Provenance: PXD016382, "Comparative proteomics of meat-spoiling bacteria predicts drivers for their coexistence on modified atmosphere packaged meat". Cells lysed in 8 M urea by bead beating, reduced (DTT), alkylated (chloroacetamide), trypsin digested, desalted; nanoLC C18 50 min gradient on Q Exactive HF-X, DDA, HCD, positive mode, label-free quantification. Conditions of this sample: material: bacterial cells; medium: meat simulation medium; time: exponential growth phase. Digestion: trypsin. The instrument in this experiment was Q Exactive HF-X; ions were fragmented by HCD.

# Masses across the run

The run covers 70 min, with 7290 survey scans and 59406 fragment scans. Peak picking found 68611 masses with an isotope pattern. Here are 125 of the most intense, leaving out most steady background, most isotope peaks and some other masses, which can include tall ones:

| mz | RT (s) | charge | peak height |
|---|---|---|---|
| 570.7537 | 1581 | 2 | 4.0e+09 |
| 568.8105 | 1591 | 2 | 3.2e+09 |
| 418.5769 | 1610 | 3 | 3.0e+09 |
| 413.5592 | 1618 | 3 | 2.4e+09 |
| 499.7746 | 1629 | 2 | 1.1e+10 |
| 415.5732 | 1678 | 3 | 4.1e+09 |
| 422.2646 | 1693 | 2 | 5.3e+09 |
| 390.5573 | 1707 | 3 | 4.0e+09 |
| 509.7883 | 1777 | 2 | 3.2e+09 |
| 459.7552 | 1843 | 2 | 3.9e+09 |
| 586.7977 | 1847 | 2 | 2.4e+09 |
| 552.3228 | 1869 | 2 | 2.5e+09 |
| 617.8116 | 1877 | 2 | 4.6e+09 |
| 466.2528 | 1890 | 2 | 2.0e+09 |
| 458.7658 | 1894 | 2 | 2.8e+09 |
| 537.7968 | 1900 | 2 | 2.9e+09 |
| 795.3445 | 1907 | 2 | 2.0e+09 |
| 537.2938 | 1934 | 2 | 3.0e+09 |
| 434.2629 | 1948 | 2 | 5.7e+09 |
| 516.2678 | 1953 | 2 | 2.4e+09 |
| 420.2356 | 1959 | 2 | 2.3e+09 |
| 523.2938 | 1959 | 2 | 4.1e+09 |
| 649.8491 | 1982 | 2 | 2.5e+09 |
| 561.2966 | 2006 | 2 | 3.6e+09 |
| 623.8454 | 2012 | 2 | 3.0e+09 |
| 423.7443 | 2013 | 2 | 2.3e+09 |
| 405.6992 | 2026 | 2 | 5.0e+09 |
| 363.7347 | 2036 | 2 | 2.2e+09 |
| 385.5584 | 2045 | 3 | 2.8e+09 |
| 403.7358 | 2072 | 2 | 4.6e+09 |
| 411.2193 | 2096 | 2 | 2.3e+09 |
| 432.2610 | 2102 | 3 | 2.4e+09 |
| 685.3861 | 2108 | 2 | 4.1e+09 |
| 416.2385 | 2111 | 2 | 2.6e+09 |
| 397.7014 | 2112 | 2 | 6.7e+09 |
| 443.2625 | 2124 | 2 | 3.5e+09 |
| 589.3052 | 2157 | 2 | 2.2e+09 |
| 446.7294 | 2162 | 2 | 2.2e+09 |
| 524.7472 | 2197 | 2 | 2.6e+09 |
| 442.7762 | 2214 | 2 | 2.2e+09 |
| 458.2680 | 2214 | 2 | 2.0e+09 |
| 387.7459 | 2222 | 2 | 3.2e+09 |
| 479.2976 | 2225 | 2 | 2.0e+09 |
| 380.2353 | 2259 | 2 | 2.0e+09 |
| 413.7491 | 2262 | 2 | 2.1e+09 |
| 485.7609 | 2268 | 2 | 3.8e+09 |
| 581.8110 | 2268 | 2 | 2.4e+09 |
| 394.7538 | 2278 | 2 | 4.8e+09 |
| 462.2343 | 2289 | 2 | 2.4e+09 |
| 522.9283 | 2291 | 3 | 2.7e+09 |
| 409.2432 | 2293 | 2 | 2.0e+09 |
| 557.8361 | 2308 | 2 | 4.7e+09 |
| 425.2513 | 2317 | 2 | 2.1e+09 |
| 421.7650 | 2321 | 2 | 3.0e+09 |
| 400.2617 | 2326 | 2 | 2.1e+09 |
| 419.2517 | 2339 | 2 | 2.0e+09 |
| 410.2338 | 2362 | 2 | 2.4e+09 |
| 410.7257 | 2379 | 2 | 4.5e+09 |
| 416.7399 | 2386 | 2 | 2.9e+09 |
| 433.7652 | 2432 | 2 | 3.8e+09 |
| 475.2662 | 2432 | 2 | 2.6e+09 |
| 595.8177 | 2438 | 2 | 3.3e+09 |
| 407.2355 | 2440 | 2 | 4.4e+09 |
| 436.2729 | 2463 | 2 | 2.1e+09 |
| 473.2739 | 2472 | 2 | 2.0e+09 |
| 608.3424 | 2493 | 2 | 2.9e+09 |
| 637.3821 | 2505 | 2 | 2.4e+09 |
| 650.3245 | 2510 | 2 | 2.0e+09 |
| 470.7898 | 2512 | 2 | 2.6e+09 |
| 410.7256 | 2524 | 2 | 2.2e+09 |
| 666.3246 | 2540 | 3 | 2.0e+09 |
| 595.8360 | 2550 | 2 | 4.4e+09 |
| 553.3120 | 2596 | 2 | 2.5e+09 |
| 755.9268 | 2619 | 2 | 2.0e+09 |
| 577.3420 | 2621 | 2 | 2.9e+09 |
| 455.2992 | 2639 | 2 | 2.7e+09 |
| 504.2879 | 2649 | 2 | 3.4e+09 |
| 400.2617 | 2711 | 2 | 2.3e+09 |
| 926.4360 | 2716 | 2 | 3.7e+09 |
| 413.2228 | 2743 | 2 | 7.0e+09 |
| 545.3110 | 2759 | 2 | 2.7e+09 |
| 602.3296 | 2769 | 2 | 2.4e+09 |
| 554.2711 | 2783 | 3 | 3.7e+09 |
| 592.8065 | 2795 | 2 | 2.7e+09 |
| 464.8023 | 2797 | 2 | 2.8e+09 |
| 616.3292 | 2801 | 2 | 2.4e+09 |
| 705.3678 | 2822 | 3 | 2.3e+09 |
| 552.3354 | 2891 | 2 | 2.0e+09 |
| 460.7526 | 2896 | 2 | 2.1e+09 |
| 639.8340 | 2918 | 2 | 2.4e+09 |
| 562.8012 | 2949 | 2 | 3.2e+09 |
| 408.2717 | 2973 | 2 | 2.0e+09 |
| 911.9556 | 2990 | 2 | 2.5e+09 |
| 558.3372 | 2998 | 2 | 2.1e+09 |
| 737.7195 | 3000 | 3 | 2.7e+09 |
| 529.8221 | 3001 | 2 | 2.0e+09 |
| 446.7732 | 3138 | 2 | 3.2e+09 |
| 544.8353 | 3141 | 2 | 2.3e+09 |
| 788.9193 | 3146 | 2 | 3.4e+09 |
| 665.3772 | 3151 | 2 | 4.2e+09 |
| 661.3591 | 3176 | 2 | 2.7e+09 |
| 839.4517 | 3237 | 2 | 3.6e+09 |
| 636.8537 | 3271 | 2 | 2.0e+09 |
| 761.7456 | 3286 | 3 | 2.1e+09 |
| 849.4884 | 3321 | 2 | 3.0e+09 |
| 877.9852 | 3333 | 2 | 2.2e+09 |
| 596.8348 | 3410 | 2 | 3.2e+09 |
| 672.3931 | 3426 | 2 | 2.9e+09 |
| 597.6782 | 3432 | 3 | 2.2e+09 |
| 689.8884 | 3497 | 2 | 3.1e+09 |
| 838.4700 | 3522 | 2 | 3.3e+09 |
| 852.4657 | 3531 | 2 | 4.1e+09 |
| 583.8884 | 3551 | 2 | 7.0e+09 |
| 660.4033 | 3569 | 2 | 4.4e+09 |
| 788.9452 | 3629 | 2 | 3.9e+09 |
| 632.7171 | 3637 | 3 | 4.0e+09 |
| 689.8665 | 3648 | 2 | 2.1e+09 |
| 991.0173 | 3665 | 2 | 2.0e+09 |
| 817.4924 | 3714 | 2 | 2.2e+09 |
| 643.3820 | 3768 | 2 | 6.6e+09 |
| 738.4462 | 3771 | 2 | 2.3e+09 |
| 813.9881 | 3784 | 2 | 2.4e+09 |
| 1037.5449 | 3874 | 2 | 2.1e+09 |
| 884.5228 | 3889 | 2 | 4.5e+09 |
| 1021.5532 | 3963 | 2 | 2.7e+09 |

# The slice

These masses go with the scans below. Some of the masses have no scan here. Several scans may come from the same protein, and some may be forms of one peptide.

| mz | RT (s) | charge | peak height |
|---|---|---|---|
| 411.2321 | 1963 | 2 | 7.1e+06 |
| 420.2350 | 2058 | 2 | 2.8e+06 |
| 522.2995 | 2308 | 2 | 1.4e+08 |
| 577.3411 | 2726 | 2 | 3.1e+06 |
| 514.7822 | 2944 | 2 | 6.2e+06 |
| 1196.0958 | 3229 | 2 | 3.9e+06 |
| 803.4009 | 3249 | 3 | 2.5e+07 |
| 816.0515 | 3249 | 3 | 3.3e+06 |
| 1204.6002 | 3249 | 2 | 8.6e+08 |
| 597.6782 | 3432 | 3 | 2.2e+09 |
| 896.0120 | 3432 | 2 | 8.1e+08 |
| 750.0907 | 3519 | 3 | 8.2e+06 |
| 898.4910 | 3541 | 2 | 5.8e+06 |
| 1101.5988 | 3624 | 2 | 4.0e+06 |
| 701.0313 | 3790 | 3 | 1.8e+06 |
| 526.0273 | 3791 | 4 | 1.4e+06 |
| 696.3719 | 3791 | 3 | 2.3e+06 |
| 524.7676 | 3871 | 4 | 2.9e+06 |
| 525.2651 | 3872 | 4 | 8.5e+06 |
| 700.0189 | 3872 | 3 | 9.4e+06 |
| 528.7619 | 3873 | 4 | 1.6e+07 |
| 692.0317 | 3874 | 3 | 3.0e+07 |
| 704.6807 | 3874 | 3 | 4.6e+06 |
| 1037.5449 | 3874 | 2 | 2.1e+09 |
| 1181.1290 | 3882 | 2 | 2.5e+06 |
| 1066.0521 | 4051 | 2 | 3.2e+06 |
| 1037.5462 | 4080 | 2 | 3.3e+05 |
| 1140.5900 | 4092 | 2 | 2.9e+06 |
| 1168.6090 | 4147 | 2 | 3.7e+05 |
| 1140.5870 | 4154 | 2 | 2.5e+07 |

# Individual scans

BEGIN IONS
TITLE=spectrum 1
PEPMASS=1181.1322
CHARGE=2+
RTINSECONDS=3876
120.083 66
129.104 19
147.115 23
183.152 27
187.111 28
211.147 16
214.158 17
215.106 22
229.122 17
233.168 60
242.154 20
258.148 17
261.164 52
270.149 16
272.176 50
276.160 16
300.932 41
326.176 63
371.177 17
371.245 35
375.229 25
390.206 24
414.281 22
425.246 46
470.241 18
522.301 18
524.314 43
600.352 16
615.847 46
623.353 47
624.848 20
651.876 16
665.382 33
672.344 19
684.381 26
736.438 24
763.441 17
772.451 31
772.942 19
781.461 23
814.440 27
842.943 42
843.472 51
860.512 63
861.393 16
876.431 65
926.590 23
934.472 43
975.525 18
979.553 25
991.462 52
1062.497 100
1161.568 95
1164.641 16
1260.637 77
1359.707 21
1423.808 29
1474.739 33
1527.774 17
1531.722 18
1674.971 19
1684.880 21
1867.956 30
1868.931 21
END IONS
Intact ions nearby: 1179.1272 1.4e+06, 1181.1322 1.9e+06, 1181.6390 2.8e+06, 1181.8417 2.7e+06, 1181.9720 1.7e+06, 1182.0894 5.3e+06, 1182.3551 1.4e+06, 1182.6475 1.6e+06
Putative peptide: GVKFLEPIDVVVADGFGEDVPR picked at isotope +3
Match confidence: 90%
Peaks accounted for:
- immonium F, 120.083
- a2+, 129.104
- y2+, 272.176
- PID internal, 326.176
- y3+, 371.245
- FLE internal, 390.206
- PIDV internal, 425.246
- PIDVV internal, 524.314
- y6+, 672.344
- y16++, 842.943
- y8+, 876.431
- y9+, 991.462
- y10+, 1062.497
- y11+, 1161.568
- y12+, 1260.637
- y13+, 1359.707
- y14+, 1474.739
- y16+, 1684.880

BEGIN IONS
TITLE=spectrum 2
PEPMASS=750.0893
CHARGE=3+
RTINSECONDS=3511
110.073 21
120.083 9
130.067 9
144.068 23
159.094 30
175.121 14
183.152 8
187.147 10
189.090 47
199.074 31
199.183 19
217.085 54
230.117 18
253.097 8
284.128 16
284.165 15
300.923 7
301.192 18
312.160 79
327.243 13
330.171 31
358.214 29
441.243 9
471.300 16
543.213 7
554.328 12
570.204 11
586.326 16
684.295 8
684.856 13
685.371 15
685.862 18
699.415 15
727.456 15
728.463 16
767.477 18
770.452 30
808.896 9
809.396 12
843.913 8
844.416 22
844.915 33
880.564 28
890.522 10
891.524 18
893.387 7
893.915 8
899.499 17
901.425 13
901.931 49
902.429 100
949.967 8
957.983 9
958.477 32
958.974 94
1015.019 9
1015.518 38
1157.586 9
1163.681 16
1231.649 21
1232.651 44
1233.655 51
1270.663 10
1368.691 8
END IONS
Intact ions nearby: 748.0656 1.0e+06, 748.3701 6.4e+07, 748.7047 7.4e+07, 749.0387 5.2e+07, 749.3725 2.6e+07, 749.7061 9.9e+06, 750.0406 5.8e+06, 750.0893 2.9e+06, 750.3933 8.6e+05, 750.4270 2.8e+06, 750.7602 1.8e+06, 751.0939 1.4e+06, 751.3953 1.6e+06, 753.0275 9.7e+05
Putative peptide: not identified

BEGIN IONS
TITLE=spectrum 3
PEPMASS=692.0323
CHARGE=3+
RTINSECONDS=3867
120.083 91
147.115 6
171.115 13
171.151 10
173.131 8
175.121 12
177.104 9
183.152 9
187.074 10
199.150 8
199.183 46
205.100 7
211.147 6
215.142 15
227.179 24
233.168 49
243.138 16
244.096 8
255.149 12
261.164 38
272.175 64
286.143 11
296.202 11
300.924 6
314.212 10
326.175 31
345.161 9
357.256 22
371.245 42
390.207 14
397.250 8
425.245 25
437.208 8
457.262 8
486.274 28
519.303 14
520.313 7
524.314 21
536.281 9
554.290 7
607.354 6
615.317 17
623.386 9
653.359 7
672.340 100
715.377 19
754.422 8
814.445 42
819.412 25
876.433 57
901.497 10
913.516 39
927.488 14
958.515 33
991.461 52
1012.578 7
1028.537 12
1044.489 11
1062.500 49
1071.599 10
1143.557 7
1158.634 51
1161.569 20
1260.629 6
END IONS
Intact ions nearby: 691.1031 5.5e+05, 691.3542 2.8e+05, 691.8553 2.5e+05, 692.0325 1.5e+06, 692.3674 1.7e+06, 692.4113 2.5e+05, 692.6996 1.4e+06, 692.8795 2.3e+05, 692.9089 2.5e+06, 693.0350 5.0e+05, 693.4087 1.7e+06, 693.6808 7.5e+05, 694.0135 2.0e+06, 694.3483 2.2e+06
Putative peptide: FLEPIDVVVADGFGEDVPR
Match confidence: 99%
Peaks accounted for:
- immonium F, 120.083
- VA internal, 171.115
- y1+, 175.121
- GF-CO internal, 177.104
- PI-CO internal, 183.152
- AD internal, 187.074
- GF internal, 205.100
- PI internal, 211.147
- LE-CO internal, 215.142
- a2+, 233.168
- LE internal, 243.138
- ADG internal, 244.096
- y2-NH3+, 255.149
- b2+, 261.164
- y2+, 272.175
- VAD internal, 286.143
- PID internal, 326.175
- y3+, 371.245
- b3+, 390.207
- PIDV internal, 425.245
- y4+, 486.274
- PIDVV internal, 524.314
- y5+, 615.317
- PIDVVV internal, 623.386
- y6+, 672.340
- b6+, 715.377
- b7+, 814.445
- y7+, 819.412
- y8+, 876.433
- b8+, 913.516
- y9+, 991.461
- b9+, 1012.578
- y10-H2O+, 1044.489
- y10+, 1062.500
- y11-H2O+, 1143.557
- y11+, 1161.569
- y12+, 1260.629

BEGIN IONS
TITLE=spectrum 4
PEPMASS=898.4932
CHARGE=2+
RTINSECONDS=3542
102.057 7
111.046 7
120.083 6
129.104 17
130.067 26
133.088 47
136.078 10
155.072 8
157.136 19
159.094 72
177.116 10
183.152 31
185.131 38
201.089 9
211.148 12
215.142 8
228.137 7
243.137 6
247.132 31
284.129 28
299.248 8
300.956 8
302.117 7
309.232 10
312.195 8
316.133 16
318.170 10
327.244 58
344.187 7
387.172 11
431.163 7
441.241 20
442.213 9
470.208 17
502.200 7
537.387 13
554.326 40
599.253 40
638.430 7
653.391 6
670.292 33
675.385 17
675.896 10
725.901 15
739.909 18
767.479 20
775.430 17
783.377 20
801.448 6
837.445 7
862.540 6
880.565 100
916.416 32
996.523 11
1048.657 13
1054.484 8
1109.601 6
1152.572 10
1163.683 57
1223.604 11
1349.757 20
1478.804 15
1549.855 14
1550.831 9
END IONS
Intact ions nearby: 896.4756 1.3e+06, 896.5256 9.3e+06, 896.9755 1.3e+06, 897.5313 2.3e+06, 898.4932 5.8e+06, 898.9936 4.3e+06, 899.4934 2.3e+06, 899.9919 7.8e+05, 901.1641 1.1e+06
Putative peptide: KVVPITEIPADWEALD
Match confidence: 99%
Peaks accounted for:
- immonium E, 102.057
- AL-CO internal, 157.136
- immonium W, 159.094
- AL internal, 185.131
- EA internal, 201.089
- b2-NH3+, 211.148
- IT internal, 215.142
- EI internal, 243.137
- y2+, 247.132
- PAD internal, 284.129
- a3+, 299.248
- DW internal, 302.117
- b3-H2O+, 309.232
- PIT internal, 312.195
- WE internal, 316.133
- y3+, 318.170
- b3+, 327.244
- ITE internal, 344.187
- WEA internal, 387.172
- DWE internal, 431.163
- PITE internal, 441.241
- PADW internal, 470.208
- ADWE internal, 502.200
- b5+, 537.387
- PITEI internal, 554.326
- PADWE internal, 599.253
- b6+, 638.430
- PADWEA internal, 670.292
- b12++, 675.385
- b13++, 739.909
- b7+, 767.479
- b14++, 775.430
- b8-H2O+, 862.540
- b8+, 880.565
- y8+, 916.416
- b10+, 1048.657
- b11+, 1163.683
- b12+, 1349.757
- b13+, 1478.804
- b14+, 1549.855

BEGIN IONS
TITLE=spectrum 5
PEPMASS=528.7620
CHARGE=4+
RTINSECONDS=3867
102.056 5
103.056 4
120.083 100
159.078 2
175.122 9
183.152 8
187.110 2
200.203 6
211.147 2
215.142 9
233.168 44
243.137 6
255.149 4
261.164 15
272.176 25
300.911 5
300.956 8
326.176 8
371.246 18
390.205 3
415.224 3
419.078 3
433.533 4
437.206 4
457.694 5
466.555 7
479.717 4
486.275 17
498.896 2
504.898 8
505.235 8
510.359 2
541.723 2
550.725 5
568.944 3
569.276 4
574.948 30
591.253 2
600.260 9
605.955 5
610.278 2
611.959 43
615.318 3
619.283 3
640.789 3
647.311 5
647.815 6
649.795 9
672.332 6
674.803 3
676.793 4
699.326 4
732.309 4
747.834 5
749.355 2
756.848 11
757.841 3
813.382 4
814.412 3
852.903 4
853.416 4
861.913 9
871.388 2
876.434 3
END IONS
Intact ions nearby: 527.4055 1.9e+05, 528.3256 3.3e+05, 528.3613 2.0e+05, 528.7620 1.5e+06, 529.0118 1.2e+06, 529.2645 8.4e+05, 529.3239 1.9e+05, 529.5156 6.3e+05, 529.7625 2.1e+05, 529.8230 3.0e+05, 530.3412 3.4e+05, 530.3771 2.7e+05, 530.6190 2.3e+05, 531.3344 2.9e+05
Against scan 3, this peptide measures about 37.94 Da heavier. The peaks in common include scan 3's b3+, y1+, y2+, y3+, y4+, y5+, y6+ and y8+.
Putative peptide: FLEPIDVVVADGFGEDVPR with a calcium ion in place of two protons (+37.947 Da) (unlocalised)
Match confidence: 90%
Peaks accounted for:
- immonium E, 102.056
- immonium F, 120.083
- y1+, 175.122
- PI-CO internal, 183.152
- PI internal, 211.147
- LE-CO internal, 215.142
- a2+, 233.168
- LE internal, 243.137
- y2-NH3+, 255.149
- b2+, 261.164
- y2+, 272.176
- PID internal, 326.176
- y3+, 371.246
- b3+, 390.205
- y4+, 486.275
- y10-H2O++, 541.723
- y10++, 550.725
- y11-H2O++, 591.253
- y11++, 600.260
- y5+, 615.318
- y12-H2O++, 640.789
- y12++, 649.795
- y6+, 672.332
- y13++, 699.326
- y14-H2O++, 747.834
- y14++, 756.848
- y15++, 813.382
- y16-H2O++, 852.903
- y16-NH3++, 853.416
- y16++, 861.913
- y8+, 876.434

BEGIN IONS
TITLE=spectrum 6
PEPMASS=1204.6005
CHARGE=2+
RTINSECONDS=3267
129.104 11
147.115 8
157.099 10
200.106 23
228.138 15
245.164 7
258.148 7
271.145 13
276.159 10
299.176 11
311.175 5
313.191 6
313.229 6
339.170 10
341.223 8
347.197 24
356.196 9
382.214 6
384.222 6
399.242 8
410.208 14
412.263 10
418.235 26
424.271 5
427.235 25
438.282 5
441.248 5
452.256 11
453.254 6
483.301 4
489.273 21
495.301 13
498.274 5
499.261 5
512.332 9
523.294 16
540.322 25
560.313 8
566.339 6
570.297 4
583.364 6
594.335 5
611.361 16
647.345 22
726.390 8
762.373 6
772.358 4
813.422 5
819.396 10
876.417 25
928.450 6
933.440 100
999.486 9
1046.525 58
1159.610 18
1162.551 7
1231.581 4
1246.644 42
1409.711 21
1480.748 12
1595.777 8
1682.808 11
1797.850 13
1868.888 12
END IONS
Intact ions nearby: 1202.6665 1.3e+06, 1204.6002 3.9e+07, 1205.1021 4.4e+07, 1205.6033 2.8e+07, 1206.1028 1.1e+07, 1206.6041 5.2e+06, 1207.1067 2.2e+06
Putative peptide: GVAQALADSDAYSIIGGGDSAAAAEK
Match confidence: 99%
Peaks accounted for:
- a2+, 129.104
- y1+, 147.115
- b2+, 157.099
- AQ internal, 200.106
- b3+, 228.138
- y2-H2O+, 258.148
- AQA internal, 271.145
- y2+, 276.159
- VAQ internal, 299.176
- QAL internal, 313.191
- b4-NH3+, 339.170
- IIGG internal, 341.223
- y3+, 347.197
- b4+, 356.196
- a5+, 399.242
- b5-NH3+, 410.208
- y4+, 418.235
- b5+, 427.235
- y5+, 489.273
- b6-NH3+, 523.294
- b6+, 540.322
- y6+, 560.313
- a7+, 583.364
- b7-NH3+, 594.335
- b7+, 611.361
- y7+, 647.345
- b8+, 726.390
- y8+, 762.373
- b9+, 813.422
- y9+, 819.396
- y10+, 876.417
- b10+, 928.450
- y11+, 933.440
- b11+, 999.486
- y12+, 1046.525
- y13+, 1159.610
- b12+, 1162.551
- b13-H2O+, 1231.581
- y14+, 1246.644
- y15+, 1409.711
- y16+, 1480.748
- y17+, 1595.777
- y18+, 1682.808
- y19+, 1797.850
- y20+, 1868.888

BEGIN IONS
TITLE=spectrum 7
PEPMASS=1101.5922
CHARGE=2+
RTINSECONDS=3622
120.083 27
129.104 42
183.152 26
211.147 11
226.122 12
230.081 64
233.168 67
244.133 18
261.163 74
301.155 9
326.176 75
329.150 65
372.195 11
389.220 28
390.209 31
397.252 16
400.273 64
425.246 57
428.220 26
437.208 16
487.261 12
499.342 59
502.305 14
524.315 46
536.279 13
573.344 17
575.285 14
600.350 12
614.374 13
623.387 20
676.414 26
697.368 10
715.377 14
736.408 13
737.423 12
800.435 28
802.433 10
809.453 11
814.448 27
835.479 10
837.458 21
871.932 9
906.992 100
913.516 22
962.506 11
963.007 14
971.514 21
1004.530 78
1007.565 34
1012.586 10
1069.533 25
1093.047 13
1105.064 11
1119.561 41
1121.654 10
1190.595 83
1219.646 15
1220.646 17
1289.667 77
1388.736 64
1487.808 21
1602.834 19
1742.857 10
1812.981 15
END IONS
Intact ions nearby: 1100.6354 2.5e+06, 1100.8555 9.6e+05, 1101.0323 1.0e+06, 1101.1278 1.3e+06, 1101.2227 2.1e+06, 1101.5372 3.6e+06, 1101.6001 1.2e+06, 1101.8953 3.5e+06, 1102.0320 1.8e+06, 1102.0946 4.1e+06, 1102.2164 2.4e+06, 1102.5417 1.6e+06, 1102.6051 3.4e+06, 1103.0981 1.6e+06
Compared with scan 3, the neutral mass is about 128.09 Da heavier. Shared peaks include scan 3's b2+, b3+, b6+, b7+, b8+ and b9+. Moved by the same mass: scan 3's y2+ to 400.273 (y3+ here), y3+ to 499.342 (y4+ here), y4+ to 614.374 (y5+ here), y6+ to 800.435 (y7+ here), y8+ to 1004.530 (y9+ here).
Putative peptide: FLEPIDVVVADGFGEDVPRK
Match confidence: 99%
Peaks accounted for:
- immonium F, 120.083
- y1-H2O+, 129.104
- PI-CO internal, 183.152
- PI internal, 211.147
- a2+, 233.168
- b2+, 261.163
- PID internal, 326.176
- b3-H2O+, 372.195
- b3+, 390.209
- y3+, 400.273
- PIDV internal, 425.246
- b4+, 487.261
- y4+, 499.342
- PIDVV internal, 524.315
- b5+, 600.350
- y5+, 614.374
- PIDVVV internal, 623.387
- b6-H2O+, 697.368
- b6+, 715.377
- y7+, 800.435
- b7+, 814.448
- y17++, 906.992
- b8+, 913.516
- y18-H2O++, 962.506
- y18-NH3++, 963.007
- y18++, 971.514
- y9+, 1004.530
- b9+, 1012.586
- y10+, 1119.561
- y11+, 1190.595
- y12+, 1289.667
- y13+, 1388.736
- y14+, 1487.808
- y15+, 1602.834
- y17+, 1812.981

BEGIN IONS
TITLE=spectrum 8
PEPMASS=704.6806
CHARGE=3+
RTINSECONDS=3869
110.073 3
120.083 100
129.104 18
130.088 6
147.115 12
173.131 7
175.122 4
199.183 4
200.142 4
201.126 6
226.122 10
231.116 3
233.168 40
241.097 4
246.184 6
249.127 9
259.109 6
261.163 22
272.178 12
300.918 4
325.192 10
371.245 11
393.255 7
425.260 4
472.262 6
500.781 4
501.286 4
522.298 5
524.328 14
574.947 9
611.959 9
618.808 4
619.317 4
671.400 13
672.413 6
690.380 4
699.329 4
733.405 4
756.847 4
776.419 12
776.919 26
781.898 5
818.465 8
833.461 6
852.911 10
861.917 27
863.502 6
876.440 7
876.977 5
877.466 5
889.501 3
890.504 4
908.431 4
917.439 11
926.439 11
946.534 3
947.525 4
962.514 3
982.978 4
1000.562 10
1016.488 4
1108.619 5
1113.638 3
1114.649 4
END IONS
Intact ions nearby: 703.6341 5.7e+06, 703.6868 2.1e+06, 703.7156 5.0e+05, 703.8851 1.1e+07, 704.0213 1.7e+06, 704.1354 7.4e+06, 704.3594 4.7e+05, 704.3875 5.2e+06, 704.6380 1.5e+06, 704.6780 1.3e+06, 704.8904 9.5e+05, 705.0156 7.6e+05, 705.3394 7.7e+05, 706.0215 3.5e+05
Putative peptide: FLEPIDVVVADGFGEDVPR, carrying a calcium ion in place of two protons (+37.947 Da) at an undetermined site
Match confidence: 40%
Also possible: another sequence or form (confidence 60%)
Peaks accounted for:
- immonium F, 120.083
- y1+, 175.122
- a2+, 233.168
- b2+, 261.163
- y2+, 272.178
- y3+, 371.245
- y16+++, 574.947
- y13++, 699.329
- y14++, 756.847
- y16-H2O++, 852.911
- y16++, 861.917
- y8+, 876.440
- y17-H2O++, 917.439
- y17++, 926.439
- y18++, 982.978

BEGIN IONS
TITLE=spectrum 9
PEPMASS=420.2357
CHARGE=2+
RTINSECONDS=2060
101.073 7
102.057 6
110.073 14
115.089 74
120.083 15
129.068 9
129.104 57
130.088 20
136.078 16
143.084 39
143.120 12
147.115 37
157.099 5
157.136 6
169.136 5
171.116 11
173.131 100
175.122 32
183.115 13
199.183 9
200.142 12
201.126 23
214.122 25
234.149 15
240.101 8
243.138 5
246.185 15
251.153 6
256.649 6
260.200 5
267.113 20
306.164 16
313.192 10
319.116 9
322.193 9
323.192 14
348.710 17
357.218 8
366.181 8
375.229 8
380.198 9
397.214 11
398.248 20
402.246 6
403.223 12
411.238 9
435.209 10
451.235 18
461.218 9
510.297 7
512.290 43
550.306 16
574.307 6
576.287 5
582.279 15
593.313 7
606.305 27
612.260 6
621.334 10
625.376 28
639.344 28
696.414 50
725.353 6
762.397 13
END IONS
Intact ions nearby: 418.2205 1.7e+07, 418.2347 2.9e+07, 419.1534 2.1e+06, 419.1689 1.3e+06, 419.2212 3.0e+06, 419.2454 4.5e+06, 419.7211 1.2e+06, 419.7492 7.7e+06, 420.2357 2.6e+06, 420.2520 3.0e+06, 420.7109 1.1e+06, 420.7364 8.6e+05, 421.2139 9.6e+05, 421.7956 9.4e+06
Putative peptide: TVELYSK
Match confidence: 99%
Peaks accounted for:
- immonium E, 102.057
- y1-H2O+, 129.104
- y1-NH3+, 130.088
- immonium Y, 136.078
- y1+, 147.115
- a2+, 173.131
- b2-H2O+, 183.115
- b2+, 201.126
- y2+, 234.149
- y3+, 397.214
- y4+, 510.297
- y5-H2O+, 621.334
- y5+, 639.344

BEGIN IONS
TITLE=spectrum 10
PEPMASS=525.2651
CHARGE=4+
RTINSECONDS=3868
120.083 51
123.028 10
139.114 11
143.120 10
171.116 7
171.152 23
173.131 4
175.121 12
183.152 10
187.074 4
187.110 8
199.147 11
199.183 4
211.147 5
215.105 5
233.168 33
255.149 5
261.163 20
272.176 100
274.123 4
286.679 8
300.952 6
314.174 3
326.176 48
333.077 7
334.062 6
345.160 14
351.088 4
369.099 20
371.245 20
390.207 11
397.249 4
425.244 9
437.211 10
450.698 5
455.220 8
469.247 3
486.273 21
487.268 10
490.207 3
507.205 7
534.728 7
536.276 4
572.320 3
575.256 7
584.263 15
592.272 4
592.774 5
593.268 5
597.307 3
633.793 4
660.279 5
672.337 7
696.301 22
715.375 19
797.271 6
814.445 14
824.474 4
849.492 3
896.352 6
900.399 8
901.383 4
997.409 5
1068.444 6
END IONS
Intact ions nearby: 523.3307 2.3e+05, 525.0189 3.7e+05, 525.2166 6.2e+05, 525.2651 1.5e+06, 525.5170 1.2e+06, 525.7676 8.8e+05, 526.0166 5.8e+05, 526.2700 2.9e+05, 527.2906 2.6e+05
Relative to scan 3, this peptide measures about 23.96 Da heavier. Recurring here: scan 3's b2+, b3+, b6+, b7+, y1+, y2+, y3+ and y4+. Shifted by that mass: that scan's y6+ to 696.301, y8+ to 900.399.
Putative peptide: FLEPIDVVVADGFGEDVPR plus an aluminium ion in place of three protons (+23.958 Da), site not determined
Match confidence: 90%
Peaks accounted for:
- immonium F, 120.083
- VA-CO internal, 143.120
- VA internal, 171.116
- VV-CO internal, 171.152
- y1+, 175.121
- PI-CO internal, 183.152
- AD internal, 187.074
- DV-CO internal, 187.110
- VV internal, 199.147
- PI internal, 211.147
- DV internal, 215.105
- a2+, 233.168
- y2-NH3+, 255.149
- b2+, 261.163
- y2+, 272.176
- DVV internal, 314.174
- PID internal, 326.176
- y3+, 371.245
- b3+, 390.207
- PIDV internal, 425.244
- y8++, 450.698
- EPID internal, 455.220
- b4-H2O+, 469.247
- y4+, 486.273
- y10-H2O++, 534.728
- y11-H2O++, 584.263
- y11++, 593.268
- y12-H2O++, 633.793
- y6+, 696.301
- b6+, 715.375
- b7+, 814.445
- y8+, 900.399
- y9-H2O+, 997.409
- y10-H2O+, 1068.444

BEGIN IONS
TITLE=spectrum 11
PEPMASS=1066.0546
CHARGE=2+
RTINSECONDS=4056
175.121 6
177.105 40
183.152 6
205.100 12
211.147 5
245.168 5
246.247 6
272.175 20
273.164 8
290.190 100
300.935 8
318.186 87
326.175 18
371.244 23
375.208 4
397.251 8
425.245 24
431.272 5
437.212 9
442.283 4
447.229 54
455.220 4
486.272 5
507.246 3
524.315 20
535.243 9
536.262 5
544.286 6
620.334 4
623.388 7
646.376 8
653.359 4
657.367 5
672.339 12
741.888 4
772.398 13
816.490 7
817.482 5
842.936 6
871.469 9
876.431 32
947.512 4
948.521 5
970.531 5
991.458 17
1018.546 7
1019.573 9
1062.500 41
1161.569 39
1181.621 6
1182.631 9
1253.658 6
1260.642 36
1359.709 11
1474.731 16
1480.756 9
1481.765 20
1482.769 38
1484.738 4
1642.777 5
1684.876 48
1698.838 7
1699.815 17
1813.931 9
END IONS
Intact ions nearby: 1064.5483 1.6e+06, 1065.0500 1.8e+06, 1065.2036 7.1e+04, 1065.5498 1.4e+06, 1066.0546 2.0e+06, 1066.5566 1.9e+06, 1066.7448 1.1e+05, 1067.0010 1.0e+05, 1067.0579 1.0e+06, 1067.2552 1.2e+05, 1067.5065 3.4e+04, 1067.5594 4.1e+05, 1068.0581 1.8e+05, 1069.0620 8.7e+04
Compared with scan 3, this peptide measures about 57.02 Da heavier. The peaks in common include that scan's y3+, y4+, y6+, y8+, y9+, y10+, y11+ and y12+. Moved by the same mass: that scan's b2+ to 318.186, b3+ to 447.229, b6+ to 772.398, b7+ to 871.469, b8+ to 970.531.
Putative peptide: (cam)-FLEPIDVVVADGFGEDVPR
Match confidence: 90%
Peaks accounted for:
- y1+, 175.121
- a1+, 177.105
- PI-CO internal, 183.152
- b1+, 205.100
- PI internal, 211.147
- y2+, 272.175
- a2+, 290.190
- b2+, 318.186
- PID internal, 326.175
- y3+, 371.244
- PIDV internal, 425.245
- b3+, 447.229
- EPID internal, 455.220
- y4+, 486.272
- PIDVV internal, 524.315
- b4+, 544.286
- PIDVVV internal, 623.388
- b5+, 657.367
- y6+, 672.339
- b6+, 772.398
- y16++, 842.936
- b7+, 871.469
- y8+, 876.431
- b8+, 970.531
- y9+, 991.458
- y10+, 1062.500
- y11+, 1161.569
- y12+, 1260.642
- y13+, 1359.709
- y14+, 1474.731
- y16+, 1684.876
- y17+, 1813.931

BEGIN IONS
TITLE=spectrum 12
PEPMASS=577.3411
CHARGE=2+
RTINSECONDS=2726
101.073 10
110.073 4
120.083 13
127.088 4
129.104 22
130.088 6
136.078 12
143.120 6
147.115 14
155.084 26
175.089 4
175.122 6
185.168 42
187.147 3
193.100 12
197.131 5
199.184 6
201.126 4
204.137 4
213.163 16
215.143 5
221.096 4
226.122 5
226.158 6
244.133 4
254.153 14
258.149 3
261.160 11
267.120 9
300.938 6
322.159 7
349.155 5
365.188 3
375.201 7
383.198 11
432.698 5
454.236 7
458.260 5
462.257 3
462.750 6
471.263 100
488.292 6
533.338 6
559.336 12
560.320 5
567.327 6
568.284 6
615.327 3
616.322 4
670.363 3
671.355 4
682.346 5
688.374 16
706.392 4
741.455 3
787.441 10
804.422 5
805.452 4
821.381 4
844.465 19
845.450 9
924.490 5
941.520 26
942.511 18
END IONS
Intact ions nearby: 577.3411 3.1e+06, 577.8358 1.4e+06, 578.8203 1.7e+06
Putative peptide: VLPGVEALNNK
Match confidence: 99%
Peaks accounted for:
- PG-CO internal, 127.088
- y1-H2O+, 129.104
- y1-NH3+, 130.088
- y1+, 147.115
- PG internal, 155.084
- a2+, 185.168
- b2+, 213.163
- y2-NH3+, 244.133
- PGV internal, 254.153
- y2+, 261.160
- y3+, 375.201
- PGVE internal, 383.198
- PGVEA internal, 454.236
- y9-H2O++, 462.257
- y9-NH3++, 462.750
- y9++, 471.263
- y4+, 488.292
- y6-H2O+, 670.363
- y6+, 688.374
- y7+, 787.441
- y8+, 844.465
- y9-NH3+, 924.490
- y9+, 941.520

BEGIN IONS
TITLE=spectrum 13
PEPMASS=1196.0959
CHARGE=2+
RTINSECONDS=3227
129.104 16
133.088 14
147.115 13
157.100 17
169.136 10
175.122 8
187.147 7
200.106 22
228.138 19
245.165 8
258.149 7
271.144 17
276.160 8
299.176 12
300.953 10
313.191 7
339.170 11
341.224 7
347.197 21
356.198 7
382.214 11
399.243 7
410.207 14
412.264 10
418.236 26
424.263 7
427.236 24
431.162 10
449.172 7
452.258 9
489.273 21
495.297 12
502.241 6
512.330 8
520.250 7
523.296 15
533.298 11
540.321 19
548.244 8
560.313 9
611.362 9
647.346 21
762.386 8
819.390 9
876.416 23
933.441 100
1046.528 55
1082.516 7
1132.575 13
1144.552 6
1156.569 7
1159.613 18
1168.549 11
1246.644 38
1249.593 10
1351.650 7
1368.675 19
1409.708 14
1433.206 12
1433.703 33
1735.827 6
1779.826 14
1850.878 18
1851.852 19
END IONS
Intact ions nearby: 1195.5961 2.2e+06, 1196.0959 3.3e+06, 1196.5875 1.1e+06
Putative peptide: no peptide assigned

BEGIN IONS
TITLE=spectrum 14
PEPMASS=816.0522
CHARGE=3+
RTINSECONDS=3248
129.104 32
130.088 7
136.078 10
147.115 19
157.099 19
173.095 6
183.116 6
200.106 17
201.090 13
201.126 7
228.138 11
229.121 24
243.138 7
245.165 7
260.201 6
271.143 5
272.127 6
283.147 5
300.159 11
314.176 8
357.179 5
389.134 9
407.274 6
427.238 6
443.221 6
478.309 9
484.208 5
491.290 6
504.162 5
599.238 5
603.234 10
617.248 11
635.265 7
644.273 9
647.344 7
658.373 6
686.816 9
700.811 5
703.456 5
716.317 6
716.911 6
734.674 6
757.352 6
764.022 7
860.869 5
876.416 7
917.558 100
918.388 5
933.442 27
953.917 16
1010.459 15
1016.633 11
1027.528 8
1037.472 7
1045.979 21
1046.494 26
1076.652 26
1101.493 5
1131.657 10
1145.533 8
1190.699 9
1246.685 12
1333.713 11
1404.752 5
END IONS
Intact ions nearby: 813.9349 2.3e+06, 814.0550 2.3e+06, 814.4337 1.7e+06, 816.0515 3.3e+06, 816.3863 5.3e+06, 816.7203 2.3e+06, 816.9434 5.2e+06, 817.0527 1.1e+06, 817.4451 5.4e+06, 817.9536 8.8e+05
Putative peptide: GVAQALADSDAYSIIGGGDSAAAAEK + a calcium ion in place of two protons (+37.947 Da) (site open)
Match confidence: 40%
Also possible: another sequence or form (confidence 60%)
Peaks accounted for:
- a2+, 129.104
- y1-NH3+, 130.088
- immonium Y, 136.078
- y1+, 147.115
- b2+, 157.099
- b3+, 228.138
- AQA internal, 271.143
- AAE internal, 272.127
- LAD internal, 300.159
- b5+, 427.238
- y7+, 647.344
- y24+++, 764.022
- y10+, 876.416
- y19++, 918.388
- y11+, 933.442
- y20++, 953.917
- y21++, 1010.459
- y22-NH3++, 1037.472
- y22++, 1045.979
- y23-NH3++, 1101.493
- y24++, 1145.533

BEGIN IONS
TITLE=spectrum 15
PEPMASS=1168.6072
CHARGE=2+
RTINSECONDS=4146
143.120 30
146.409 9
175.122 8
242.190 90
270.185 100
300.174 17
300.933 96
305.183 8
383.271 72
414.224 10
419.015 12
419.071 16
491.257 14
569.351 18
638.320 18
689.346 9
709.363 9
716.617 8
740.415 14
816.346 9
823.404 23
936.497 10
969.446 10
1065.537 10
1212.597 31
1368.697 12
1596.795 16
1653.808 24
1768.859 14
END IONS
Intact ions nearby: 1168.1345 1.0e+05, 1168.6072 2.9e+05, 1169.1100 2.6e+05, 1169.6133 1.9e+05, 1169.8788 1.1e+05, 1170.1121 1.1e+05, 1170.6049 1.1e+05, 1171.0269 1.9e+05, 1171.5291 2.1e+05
Putative peptide: (cam)-LVIWNGPMGVFELNAFADGTK
Match confidence: 75%
Also possible: another sequence or form (confidence 25%)
Peaks accounted for:
- a1+, 143.120
- a2+, 242.190
- b2+, 270.185
- IW internal, 300.174
- y3+, 305.183
- b3+, 383.271
- y5+, 491.257
- b4+, 569.351
- y6+, 638.320
- y7+, 709.363
- b6+, 740.415
- y8+, 823.404
- y9+, 936.497
- y10+, 1065.537
- y11+, 1212.597
- y13+, 1368.697
- y15+, 1596.795
- y16+, 1653.808

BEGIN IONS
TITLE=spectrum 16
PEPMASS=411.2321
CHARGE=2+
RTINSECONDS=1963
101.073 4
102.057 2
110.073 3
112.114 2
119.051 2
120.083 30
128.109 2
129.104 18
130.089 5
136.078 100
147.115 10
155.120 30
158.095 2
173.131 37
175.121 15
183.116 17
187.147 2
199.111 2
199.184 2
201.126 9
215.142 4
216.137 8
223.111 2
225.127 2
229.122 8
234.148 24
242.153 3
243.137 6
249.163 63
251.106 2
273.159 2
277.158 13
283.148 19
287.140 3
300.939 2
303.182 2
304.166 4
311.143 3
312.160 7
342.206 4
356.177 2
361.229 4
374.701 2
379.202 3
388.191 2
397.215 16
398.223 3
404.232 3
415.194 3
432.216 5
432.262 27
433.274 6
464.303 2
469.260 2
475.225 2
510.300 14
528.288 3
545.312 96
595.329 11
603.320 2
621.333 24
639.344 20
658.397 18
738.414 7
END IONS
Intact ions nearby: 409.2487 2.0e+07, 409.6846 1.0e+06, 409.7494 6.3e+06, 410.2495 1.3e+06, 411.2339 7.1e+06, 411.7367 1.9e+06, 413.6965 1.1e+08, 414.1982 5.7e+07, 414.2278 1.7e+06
Relative to scan 9, this peptide measures about 18.01 Da lighter. Recurring here: that scan's y1+, y2+, y3+, y4+ and y5+. Shifted by that mass: scan 9's b2+ to 183.116.
Putative peptide: T(-h2o)VELYSK
Match confidence: 80%
Also possible: TVE(-h2o)LYSK (confidence 5%)
Peaks accounted for (top candidate):
- immonium E, 102.057
- y1-H2O+, 129.104
- y1-NH3+, 130.089
- immonium Y, 136.078
- y1+, 147.115
- a2+, 155.120
- b2+, 183.116
- y2-H2O+, 216.137
- y2+, 234.148
- b3+, 312.160
- VEL internal, 342.206
- y3-H2O+, 379.202
- y3+, 397.215
- y4+, 510.300
- y5-H2O+, 621.333
- y5+, 639.344
- y6+, 738.414

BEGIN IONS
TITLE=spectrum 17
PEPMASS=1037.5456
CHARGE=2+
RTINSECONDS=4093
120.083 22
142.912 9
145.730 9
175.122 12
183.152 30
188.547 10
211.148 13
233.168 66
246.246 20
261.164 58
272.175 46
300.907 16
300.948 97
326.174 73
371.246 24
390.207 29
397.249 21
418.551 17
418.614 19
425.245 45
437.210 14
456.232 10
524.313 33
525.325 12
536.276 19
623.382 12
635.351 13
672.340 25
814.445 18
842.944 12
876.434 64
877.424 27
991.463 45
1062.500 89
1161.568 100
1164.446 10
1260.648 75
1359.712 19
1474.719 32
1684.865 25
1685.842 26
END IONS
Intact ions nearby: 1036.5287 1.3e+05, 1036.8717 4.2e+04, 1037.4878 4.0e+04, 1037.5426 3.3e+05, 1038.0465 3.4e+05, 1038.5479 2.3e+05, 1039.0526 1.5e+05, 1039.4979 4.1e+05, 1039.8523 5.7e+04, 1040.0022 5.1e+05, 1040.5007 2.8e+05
The same neutral mass as scan 3, at another charge, but 4 min later. Shared peaks include scan 3's y2+, y3+, y6+, y8+, y9+, y10+, y11+ and y12+.
Putative peptide: FLEPIDVVVADGFGEDVPR
Match confidence: 99%
Peaks accounted for:
- immonium F, 120.083
- y1+, 175.122
- PI-CO internal, 183.152
- PI internal, 211.148
- a2+, 233.168
- b2+, 261.164
- y2+, 272.175
- PID internal, 326.174
- y3+, 371.246
- b3+, 390.207
- PIDV internal, 425.245
- PIDVV internal, 524.313
- PIDVVV internal, 623.382
- y6+, 672.340
- b7+, 814.445
- y16++, 842.944
- y8+, 876.434
- y9+, 991.463
- y10+, 1062.500
- y11+, 1161.568
- y12+, 1260.648
- y13+, 1359.712
- y16+, 1684.865
- b16-H2O+, 1685.842

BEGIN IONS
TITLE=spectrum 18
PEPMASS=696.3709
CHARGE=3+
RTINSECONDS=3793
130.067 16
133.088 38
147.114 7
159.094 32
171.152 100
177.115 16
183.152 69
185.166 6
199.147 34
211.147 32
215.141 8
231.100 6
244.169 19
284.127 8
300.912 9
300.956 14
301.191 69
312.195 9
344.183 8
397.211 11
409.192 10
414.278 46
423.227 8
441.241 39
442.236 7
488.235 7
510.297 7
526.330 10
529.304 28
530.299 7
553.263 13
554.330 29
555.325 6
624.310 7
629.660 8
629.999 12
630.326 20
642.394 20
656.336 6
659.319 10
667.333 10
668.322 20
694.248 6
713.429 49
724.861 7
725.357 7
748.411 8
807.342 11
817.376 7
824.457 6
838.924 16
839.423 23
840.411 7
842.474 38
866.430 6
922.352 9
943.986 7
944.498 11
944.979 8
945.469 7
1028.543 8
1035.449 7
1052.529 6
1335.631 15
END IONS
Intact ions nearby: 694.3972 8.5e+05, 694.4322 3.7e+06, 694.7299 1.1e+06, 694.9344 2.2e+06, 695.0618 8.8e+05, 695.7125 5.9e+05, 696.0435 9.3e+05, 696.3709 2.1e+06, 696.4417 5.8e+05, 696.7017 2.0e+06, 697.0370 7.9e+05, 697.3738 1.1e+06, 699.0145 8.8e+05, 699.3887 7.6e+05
Putative peptide: unassigned

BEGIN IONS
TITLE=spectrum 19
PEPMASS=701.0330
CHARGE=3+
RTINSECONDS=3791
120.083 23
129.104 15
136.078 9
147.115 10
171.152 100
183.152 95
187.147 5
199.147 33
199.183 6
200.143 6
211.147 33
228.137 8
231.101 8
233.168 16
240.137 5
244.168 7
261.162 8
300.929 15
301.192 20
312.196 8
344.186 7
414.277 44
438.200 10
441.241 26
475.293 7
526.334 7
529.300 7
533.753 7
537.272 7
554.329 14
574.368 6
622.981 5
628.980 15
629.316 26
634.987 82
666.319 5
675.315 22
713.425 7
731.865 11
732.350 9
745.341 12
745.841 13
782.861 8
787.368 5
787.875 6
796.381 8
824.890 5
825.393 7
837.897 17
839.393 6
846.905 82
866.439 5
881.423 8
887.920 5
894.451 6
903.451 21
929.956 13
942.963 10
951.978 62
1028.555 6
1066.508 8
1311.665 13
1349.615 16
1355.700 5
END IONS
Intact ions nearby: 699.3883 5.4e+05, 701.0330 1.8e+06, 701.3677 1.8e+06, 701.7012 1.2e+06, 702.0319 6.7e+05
Putative peptide: VVPITEIPADWEALDIGPK with a calcium ion in place of two protons (+37.947 Da); the site is not settled
Match confidence: 90%
Peaks accounted for:
- y1-H2O+, 129.104
- y1+, 147.115
- a2+, 171.152
- PI-CO internal, 183.152
- b2+, 199.147
- PI internal, 211.147
- TE internal, 231.101
- y2+, 244.168
- y3+, 301.192
- PIT internal, 312.196
- ITE internal, 344.186
- y4+, 414.277
- PITE internal, 441.241
- y5+, 529.300
- PITEI internal, 554.329
- y17+++, 634.987
- y12++, 675.315
- y7+, 713.425
- y13++, 731.865
- y14-H2O++, 787.368
- y14-NH3++, 787.875
- y14++, 796.381
- y15-H2O++, 837.897
- y15++, 846.905
- y16-H2O++, 894.451
- y16++, 903.451
- y17-H2O++, 942.963
- y17++, 951.978
- y9+, 1028.555
- y12+, 1349.615

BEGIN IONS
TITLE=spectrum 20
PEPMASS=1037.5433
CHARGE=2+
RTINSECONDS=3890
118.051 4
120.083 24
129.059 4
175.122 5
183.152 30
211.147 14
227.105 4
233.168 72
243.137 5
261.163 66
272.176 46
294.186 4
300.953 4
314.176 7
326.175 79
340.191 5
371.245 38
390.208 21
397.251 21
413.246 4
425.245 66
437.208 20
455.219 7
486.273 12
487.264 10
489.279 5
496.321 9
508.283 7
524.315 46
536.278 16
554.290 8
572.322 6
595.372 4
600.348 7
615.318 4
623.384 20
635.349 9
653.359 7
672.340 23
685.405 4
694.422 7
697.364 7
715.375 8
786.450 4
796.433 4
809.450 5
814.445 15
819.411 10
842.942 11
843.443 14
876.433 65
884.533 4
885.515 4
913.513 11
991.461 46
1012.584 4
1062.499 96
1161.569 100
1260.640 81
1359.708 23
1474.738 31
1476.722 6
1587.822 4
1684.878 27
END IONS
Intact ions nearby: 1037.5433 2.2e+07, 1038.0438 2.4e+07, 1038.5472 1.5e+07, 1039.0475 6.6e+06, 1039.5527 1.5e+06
Same neutral mass as scan 3, in a different charge state and at about the same time. The peaks in common include that scan's y5+, y6+, y7+, y8+, y9+, y10+, y11+ and y12+.
Putative peptide: FLEPIDVVVADGFGEDVPR
Match confidence: 99%
Peaks accounted for:
- immonium F, 120.083
- y1+, 175.122
- PI-CO internal, 183.152
- PI internal, 211.147
- EP internal, 227.105
- a2+, 233.168
- LE internal, 243.137
- b2+, 261.163
- y2+, 272.176
- DVV internal, 314.176
- PID internal, 326.175
- LEP internal, 340.191
- y3+, 371.245
- b3+, 390.208
- DVVV internal, 413.246
- PIDV internal, 425.245
- EPID internal, 455.219
- y4+, 486.273
- b4+, 487.264
- PIDVV internal, 524.315
- b5+, 600.348
- y5+, 615.318
- PIDVVV internal, 623.384
- y6+, 672.340
- b6-H2O+, 697.364
- b6+, 715.375
- a7+, 786.450
- b7-H2O+, 796.433
- b7+, 814.445
- y7+, 819.411
- y16++, 842.942
- y16++ 13C, 843.443
- y8+, 876.433
- a8+, 885.515
- b8+, 913.513
- y9+, 991.461
- b9+, 1012.584
- y10+, 1062.499
- y11+, 1161.569
- y12+, 1260.640
- y13+, 1359.708
- y14+, 1474.738
- y15+, 1587.822
- y16+, 1684.878

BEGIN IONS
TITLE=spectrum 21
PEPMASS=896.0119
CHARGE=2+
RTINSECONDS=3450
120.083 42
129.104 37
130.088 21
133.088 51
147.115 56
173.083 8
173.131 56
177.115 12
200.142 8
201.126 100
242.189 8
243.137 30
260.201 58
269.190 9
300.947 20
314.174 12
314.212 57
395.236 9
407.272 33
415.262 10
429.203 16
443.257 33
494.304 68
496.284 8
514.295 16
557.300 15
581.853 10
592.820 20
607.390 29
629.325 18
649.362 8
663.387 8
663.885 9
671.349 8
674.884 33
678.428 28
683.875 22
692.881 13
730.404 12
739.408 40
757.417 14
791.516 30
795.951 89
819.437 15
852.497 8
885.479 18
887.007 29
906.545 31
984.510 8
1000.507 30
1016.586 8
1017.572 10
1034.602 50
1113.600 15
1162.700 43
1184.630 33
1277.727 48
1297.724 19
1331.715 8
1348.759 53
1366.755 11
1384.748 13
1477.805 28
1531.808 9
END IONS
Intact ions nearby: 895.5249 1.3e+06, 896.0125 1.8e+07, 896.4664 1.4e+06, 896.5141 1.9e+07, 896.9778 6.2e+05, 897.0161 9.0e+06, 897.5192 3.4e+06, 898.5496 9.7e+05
Putative peptide: SLLEADKQDLALSFLK
Match confidence: 99%
Peaks accounted for:
- immonium F, 120.083
- y1-H2O+, 129.104
- y1-NH3+, 130.088
- y1+, 147.115
- a2+, 173.131
- b2+, 201.126
- y2-H2O+, 242.189
- LE internal, 243.137
- y2+, 260.201
- LEA internal, 314.174
- b3+, 314.212
- y3+, 407.272
- a4+, 415.262
- LEAD internal, 429.203
- b4+, 443.257
- y4+, 494.304
- b5-H2O+, 496.284
- b5+, 514.295
- b10++, 557.300
- y10++, 581.853
- b11++, 592.820
- y5+, 607.390
- b6+, 629.325
- b12++, 649.362
- y12++, 674.884
- y6+, 678.428
- b13-H2O++, 683.875
- b13++, 692.881
- y13-H2O++, 730.404
- y13++, 739.408
- b7+, 757.417
- y7+, 791.516
- y14++, 795.951
- y15++, 852.497
- b8+, 885.479
- p-H2O++, 887.007
- y8+, 906.545
- b9+, 1000.507
- y9-H2O+, 1016.586
- y9-NH3+, 1017.572
- y9+, 1034.602
- b10+, 1113.600
- y10+, 1162.700
- b11+, 1184.630
- y11+, 1277.727
- b12+, 1297.724
- y12+, 1348.759
- b13-H2O+, 1366.755
- b13+, 1384.748
- y13+, 1477.805
- b14+, 1531.808

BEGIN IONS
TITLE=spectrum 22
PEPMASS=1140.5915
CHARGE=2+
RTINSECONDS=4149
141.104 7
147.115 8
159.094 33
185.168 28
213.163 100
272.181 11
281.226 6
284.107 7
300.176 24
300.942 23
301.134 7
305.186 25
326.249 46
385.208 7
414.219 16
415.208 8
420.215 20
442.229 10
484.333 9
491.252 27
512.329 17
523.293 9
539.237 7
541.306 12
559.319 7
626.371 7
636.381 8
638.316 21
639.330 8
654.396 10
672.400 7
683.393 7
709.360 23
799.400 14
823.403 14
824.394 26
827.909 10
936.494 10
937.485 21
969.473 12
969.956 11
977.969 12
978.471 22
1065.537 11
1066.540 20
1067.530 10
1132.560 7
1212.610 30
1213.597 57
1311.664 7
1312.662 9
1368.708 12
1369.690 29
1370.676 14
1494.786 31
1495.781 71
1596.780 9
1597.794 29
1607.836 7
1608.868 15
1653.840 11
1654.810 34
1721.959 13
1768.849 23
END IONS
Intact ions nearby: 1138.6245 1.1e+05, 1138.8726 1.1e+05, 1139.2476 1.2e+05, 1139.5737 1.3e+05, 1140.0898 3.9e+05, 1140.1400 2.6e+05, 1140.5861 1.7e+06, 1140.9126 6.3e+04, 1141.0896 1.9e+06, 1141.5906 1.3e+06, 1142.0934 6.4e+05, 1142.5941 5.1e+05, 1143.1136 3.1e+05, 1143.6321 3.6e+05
Putative peptide: unidentified

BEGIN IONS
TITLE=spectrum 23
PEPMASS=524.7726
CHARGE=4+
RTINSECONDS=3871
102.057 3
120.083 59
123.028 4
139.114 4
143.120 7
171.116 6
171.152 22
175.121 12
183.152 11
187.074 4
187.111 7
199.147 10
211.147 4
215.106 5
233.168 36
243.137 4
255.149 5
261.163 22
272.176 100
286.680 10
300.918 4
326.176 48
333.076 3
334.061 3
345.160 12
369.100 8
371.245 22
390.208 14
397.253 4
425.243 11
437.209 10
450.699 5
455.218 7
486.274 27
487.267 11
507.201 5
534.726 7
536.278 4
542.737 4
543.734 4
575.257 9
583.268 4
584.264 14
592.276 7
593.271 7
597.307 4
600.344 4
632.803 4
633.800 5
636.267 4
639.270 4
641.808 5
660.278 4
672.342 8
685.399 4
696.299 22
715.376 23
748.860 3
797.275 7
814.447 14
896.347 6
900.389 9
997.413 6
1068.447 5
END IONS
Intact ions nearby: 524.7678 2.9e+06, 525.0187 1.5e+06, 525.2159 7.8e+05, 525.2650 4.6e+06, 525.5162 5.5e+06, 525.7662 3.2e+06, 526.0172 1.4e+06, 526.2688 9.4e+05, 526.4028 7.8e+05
Against scan 17, the neutral mass is about 21.98 Da heavier. The peaks in common include scan 17's b2+, b3+, b7+, y1+, y2+, y3+ and y6+.
Putative peptide: FLEPIDVVVADGFGEDVPR + a sodium ion in place of a proton (+21.982 Da) (site open)
Match confidence: 90%
Peaks accounted for:
- immonium E, 102.057
- immonium F, 120.083
- VA-CO internal, 143.120
- VA internal, 171.116
- VV-CO internal, 171.152
- y1+, 175.121
- PI-CO internal, 183.152
- GE internal, 187.074
- DV-CO internal, 187.111
- VV internal, 199.147
- PI internal, 211.147
- DV internal, 215.106
- a2+, 233.168
- LE internal, 243.137
- y2-NH3+, 255.149
- b2+, 261.163
- y2+, 272.176
- PID internal, 326.176
- y3+, 371.245
- b3+, 390.208
- PIDV internal, 425.243
- EPID internal, 455.218
- y4+, 486.274
- b4+, 487.267
- y11-H2O++, 583.268
- y11++, 592.276
- y5-H2O+, 597.307
- b5+, 600.344
- y12-H2O++, 632.803
- y12++, 641.808
- y6+, 672.342
- b6+, 715.376
- y14++, 748.860
- b7+, 814.447

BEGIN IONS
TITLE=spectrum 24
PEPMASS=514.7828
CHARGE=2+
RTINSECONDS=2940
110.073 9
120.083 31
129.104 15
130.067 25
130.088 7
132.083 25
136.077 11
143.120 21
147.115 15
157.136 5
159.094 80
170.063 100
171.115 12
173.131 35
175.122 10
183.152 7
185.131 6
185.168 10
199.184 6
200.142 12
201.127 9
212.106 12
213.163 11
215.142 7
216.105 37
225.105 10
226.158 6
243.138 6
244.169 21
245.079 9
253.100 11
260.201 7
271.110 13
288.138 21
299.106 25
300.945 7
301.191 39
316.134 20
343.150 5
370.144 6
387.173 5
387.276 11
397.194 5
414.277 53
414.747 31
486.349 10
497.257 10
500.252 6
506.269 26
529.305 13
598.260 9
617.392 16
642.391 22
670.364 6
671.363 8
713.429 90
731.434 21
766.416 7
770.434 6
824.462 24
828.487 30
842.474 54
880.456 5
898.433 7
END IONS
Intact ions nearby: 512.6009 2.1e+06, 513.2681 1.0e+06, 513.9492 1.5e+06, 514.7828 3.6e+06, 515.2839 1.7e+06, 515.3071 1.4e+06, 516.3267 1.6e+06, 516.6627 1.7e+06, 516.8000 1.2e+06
Against scan 19, this peptide measures about 1072.53 Da lighter. Recurring here: scan 19's y1+, y2+, y3+, y4+, y5+ and y7+.
Putative peptide: WEALDIGPK
Match confidence: 99%
Peaks accounted for:
- y1-H2O+, 129.104
- y1-NH3+, 130.088
- IG-CO internal, 143.120
- y1+, 147.115
- AL-CO internal, 157.136
- immonium W, 159.094
- IG internal, 171.115
- AL internal, 185.131
- y2-H2O+, 226.158
- y2+, 244.169
- a2+, 288.138
- y3+, 301.191
- b2+, 316.134
- b3+, 387.173
- y4+, 414.277
- b4+, 500.252
- p-NH3++, 506.269
- y5+, 529.305
- y6+, 642.391
- y7+, 713.429
- y8-H2O+, 824.462
- y8+, 842.474

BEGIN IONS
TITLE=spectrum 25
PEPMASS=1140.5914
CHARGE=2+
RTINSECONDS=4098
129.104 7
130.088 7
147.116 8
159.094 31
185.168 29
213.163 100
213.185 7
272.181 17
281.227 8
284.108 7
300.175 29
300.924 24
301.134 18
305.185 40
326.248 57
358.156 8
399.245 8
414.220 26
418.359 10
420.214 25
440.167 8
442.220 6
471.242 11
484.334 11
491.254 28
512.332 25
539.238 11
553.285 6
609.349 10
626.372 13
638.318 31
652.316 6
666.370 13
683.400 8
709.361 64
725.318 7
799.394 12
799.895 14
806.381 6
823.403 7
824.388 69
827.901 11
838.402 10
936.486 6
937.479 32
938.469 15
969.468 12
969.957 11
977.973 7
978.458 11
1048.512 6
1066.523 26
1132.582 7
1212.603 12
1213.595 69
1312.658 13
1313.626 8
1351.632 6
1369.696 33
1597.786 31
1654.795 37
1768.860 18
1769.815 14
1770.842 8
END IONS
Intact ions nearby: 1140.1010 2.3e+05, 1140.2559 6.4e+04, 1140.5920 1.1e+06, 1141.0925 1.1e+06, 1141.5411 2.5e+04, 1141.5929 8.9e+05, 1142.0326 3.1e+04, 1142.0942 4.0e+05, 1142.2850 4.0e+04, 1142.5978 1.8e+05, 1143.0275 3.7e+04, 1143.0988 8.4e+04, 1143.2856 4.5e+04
Putative peptide: LVIWNGPMGVFELN(deam)AFADGTK
Match confidence: 98%
Peaks accounted for:
- y1-H2O+, 129.104
- y1-NH3+, 130.088
- y1+, 147.116
- immonium W, 159.094
- a2+, 185.168
- b2+, 213.163
- IW-CO internal, 272.181
- IW internal, 300.175
- WN internal, 301.134
- y3+, 305.185
- b3+, 326.248
- WNG internal, 358.156
- VIW internal, 399.245
- IWN internal, 414.220
- y4+, 420.214
- IWNG internal, 471.242
- a4+, 484.334
- y5+, 491.254
- b4+, 512.332
- b5-NH3+, 609.349
- b5+, 626.372
- y6+, 638.318
- b6-NH3+, 666.370
- b6+, 683.400
- y7+, 709.361
- y15++, 799.394
- y15++ 13C, 799.895
- y8-H2O+, 806.381
- y8+, 824.388
- y16++, 827.901
- y9+, 937.479
- y18-NH3++, 969.468
- y18++, 977.973
- y10-H2O+, 1048.512
- y10+, 1066.523
- y11+, 1213.595
- y12+, 1312.658
- y13+, 1369.696
- y15+, 1597.786
- y16+, 1654.795
- y17+, 1768.860

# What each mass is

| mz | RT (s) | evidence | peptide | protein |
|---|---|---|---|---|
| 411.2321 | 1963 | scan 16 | T(-h2o)VELYSK (site uncertain) | pgk |
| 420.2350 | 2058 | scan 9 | TVELYSK | pgk |
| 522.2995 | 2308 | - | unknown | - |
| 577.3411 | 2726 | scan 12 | VLPGVEALNNK | pgk |
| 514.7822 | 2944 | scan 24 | WEALDIGPK | pgk |
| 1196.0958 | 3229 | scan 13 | unknown | - |
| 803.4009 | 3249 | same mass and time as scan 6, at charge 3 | GVAQALADSDAYSIIGGGDSAAAAEK | pgk |
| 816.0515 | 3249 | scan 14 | GVAQALADSDAYSIIGGGDSAAAAEK with a calcium ion in place of two protons (+37.947 Da) (unlocalised) (only a guess) | pgk, if the peptide is right |
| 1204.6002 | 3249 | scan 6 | GVAQALADSDAYSIIGGGDSAAAAEK | pgk |
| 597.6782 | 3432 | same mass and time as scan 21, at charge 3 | SLLEADKQDLALSFLK | pgk |
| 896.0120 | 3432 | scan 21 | SLLEADKQDLALSFLK | pgk |
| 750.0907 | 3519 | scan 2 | unknown | - |
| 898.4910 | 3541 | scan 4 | KVVPITEIPADWEALD | pgk |
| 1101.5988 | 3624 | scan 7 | FLEPIDVVVADGFGEDVPRK | pgk |
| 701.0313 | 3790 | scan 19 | VVPITEIPADWEALDIGPK with a calcium ion in place of two protons (+37.947 Da) (unlocalised) | pgk |
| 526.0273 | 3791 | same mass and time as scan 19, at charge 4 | VVPITEIPADWEALDIGPK + a calcium ion in place of two protons (+37.947 Da) (site open) | pgk |
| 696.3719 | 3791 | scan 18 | unknown | - |
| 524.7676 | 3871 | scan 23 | FLEPIDVVVADGFGEDVPR with a sodium ion in place of a proton (+21.982 Da) (unlocalised) | pgk |
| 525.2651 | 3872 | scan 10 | FLEPIDVVVADGFGEDVPR and an aluminium ion in place of three protons (+23.958 Da), position not fixed by the fragments | pgk |
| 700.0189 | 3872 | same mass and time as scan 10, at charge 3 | FLEPIDVVVADGFGEDVPR, carrying an aluminium ion in place of three protons (+23.958 Da) at an undetermined site | pgk |
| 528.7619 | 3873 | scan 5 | FLEPIDVVVADGFGEDVPR, carrying a calcium ion in place of two protons (+37.947 Da) at an undetermined site | pgk |
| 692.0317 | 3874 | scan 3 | FLEPIDVVVADGFGEDVPR | pgk |
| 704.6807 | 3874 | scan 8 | FLEPIDVVVADGFGEDVPR, carrying a calcium ion in place of two protons (+37.947 Da) at an undetermined site (only a guess) | pgk, if the peptide is right |
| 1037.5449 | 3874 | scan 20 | FLEPIDVVVADGFGEDVPR | pgk |
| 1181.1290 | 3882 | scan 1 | GVKFLEPIDVVVADGFGEDVPR picked at isotope +3 | pgk |
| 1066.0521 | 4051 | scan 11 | (cam)-FLEPIDVVVADGFGEDVPR | pgk |
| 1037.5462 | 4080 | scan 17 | FLEPIDVVVADGFGEDVPR | pgk |
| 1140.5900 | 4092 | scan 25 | LVIWNGPMGVFELN(deam)AFADGTK | pgk |
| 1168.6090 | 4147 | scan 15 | (cam)-LVIWNGPMGVFELNAFADGTK (uncertain) | pgk, if the peptide is right |
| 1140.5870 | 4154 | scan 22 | unknown | - |

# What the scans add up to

- Scans 1, 3, 4, 5, 6, 7, 9, 10, 11, 12, 16, 17, 19, 20, 21, 23, 24 and 25: 11 peptides of Phosphoglycerate kinase (pgk, A0A1D2KJJ8). These scans cover residues 236-251, 257-305, 312-358 and 383-393 of its 393 residues. Scans 8, 14 and 15 may belong here too.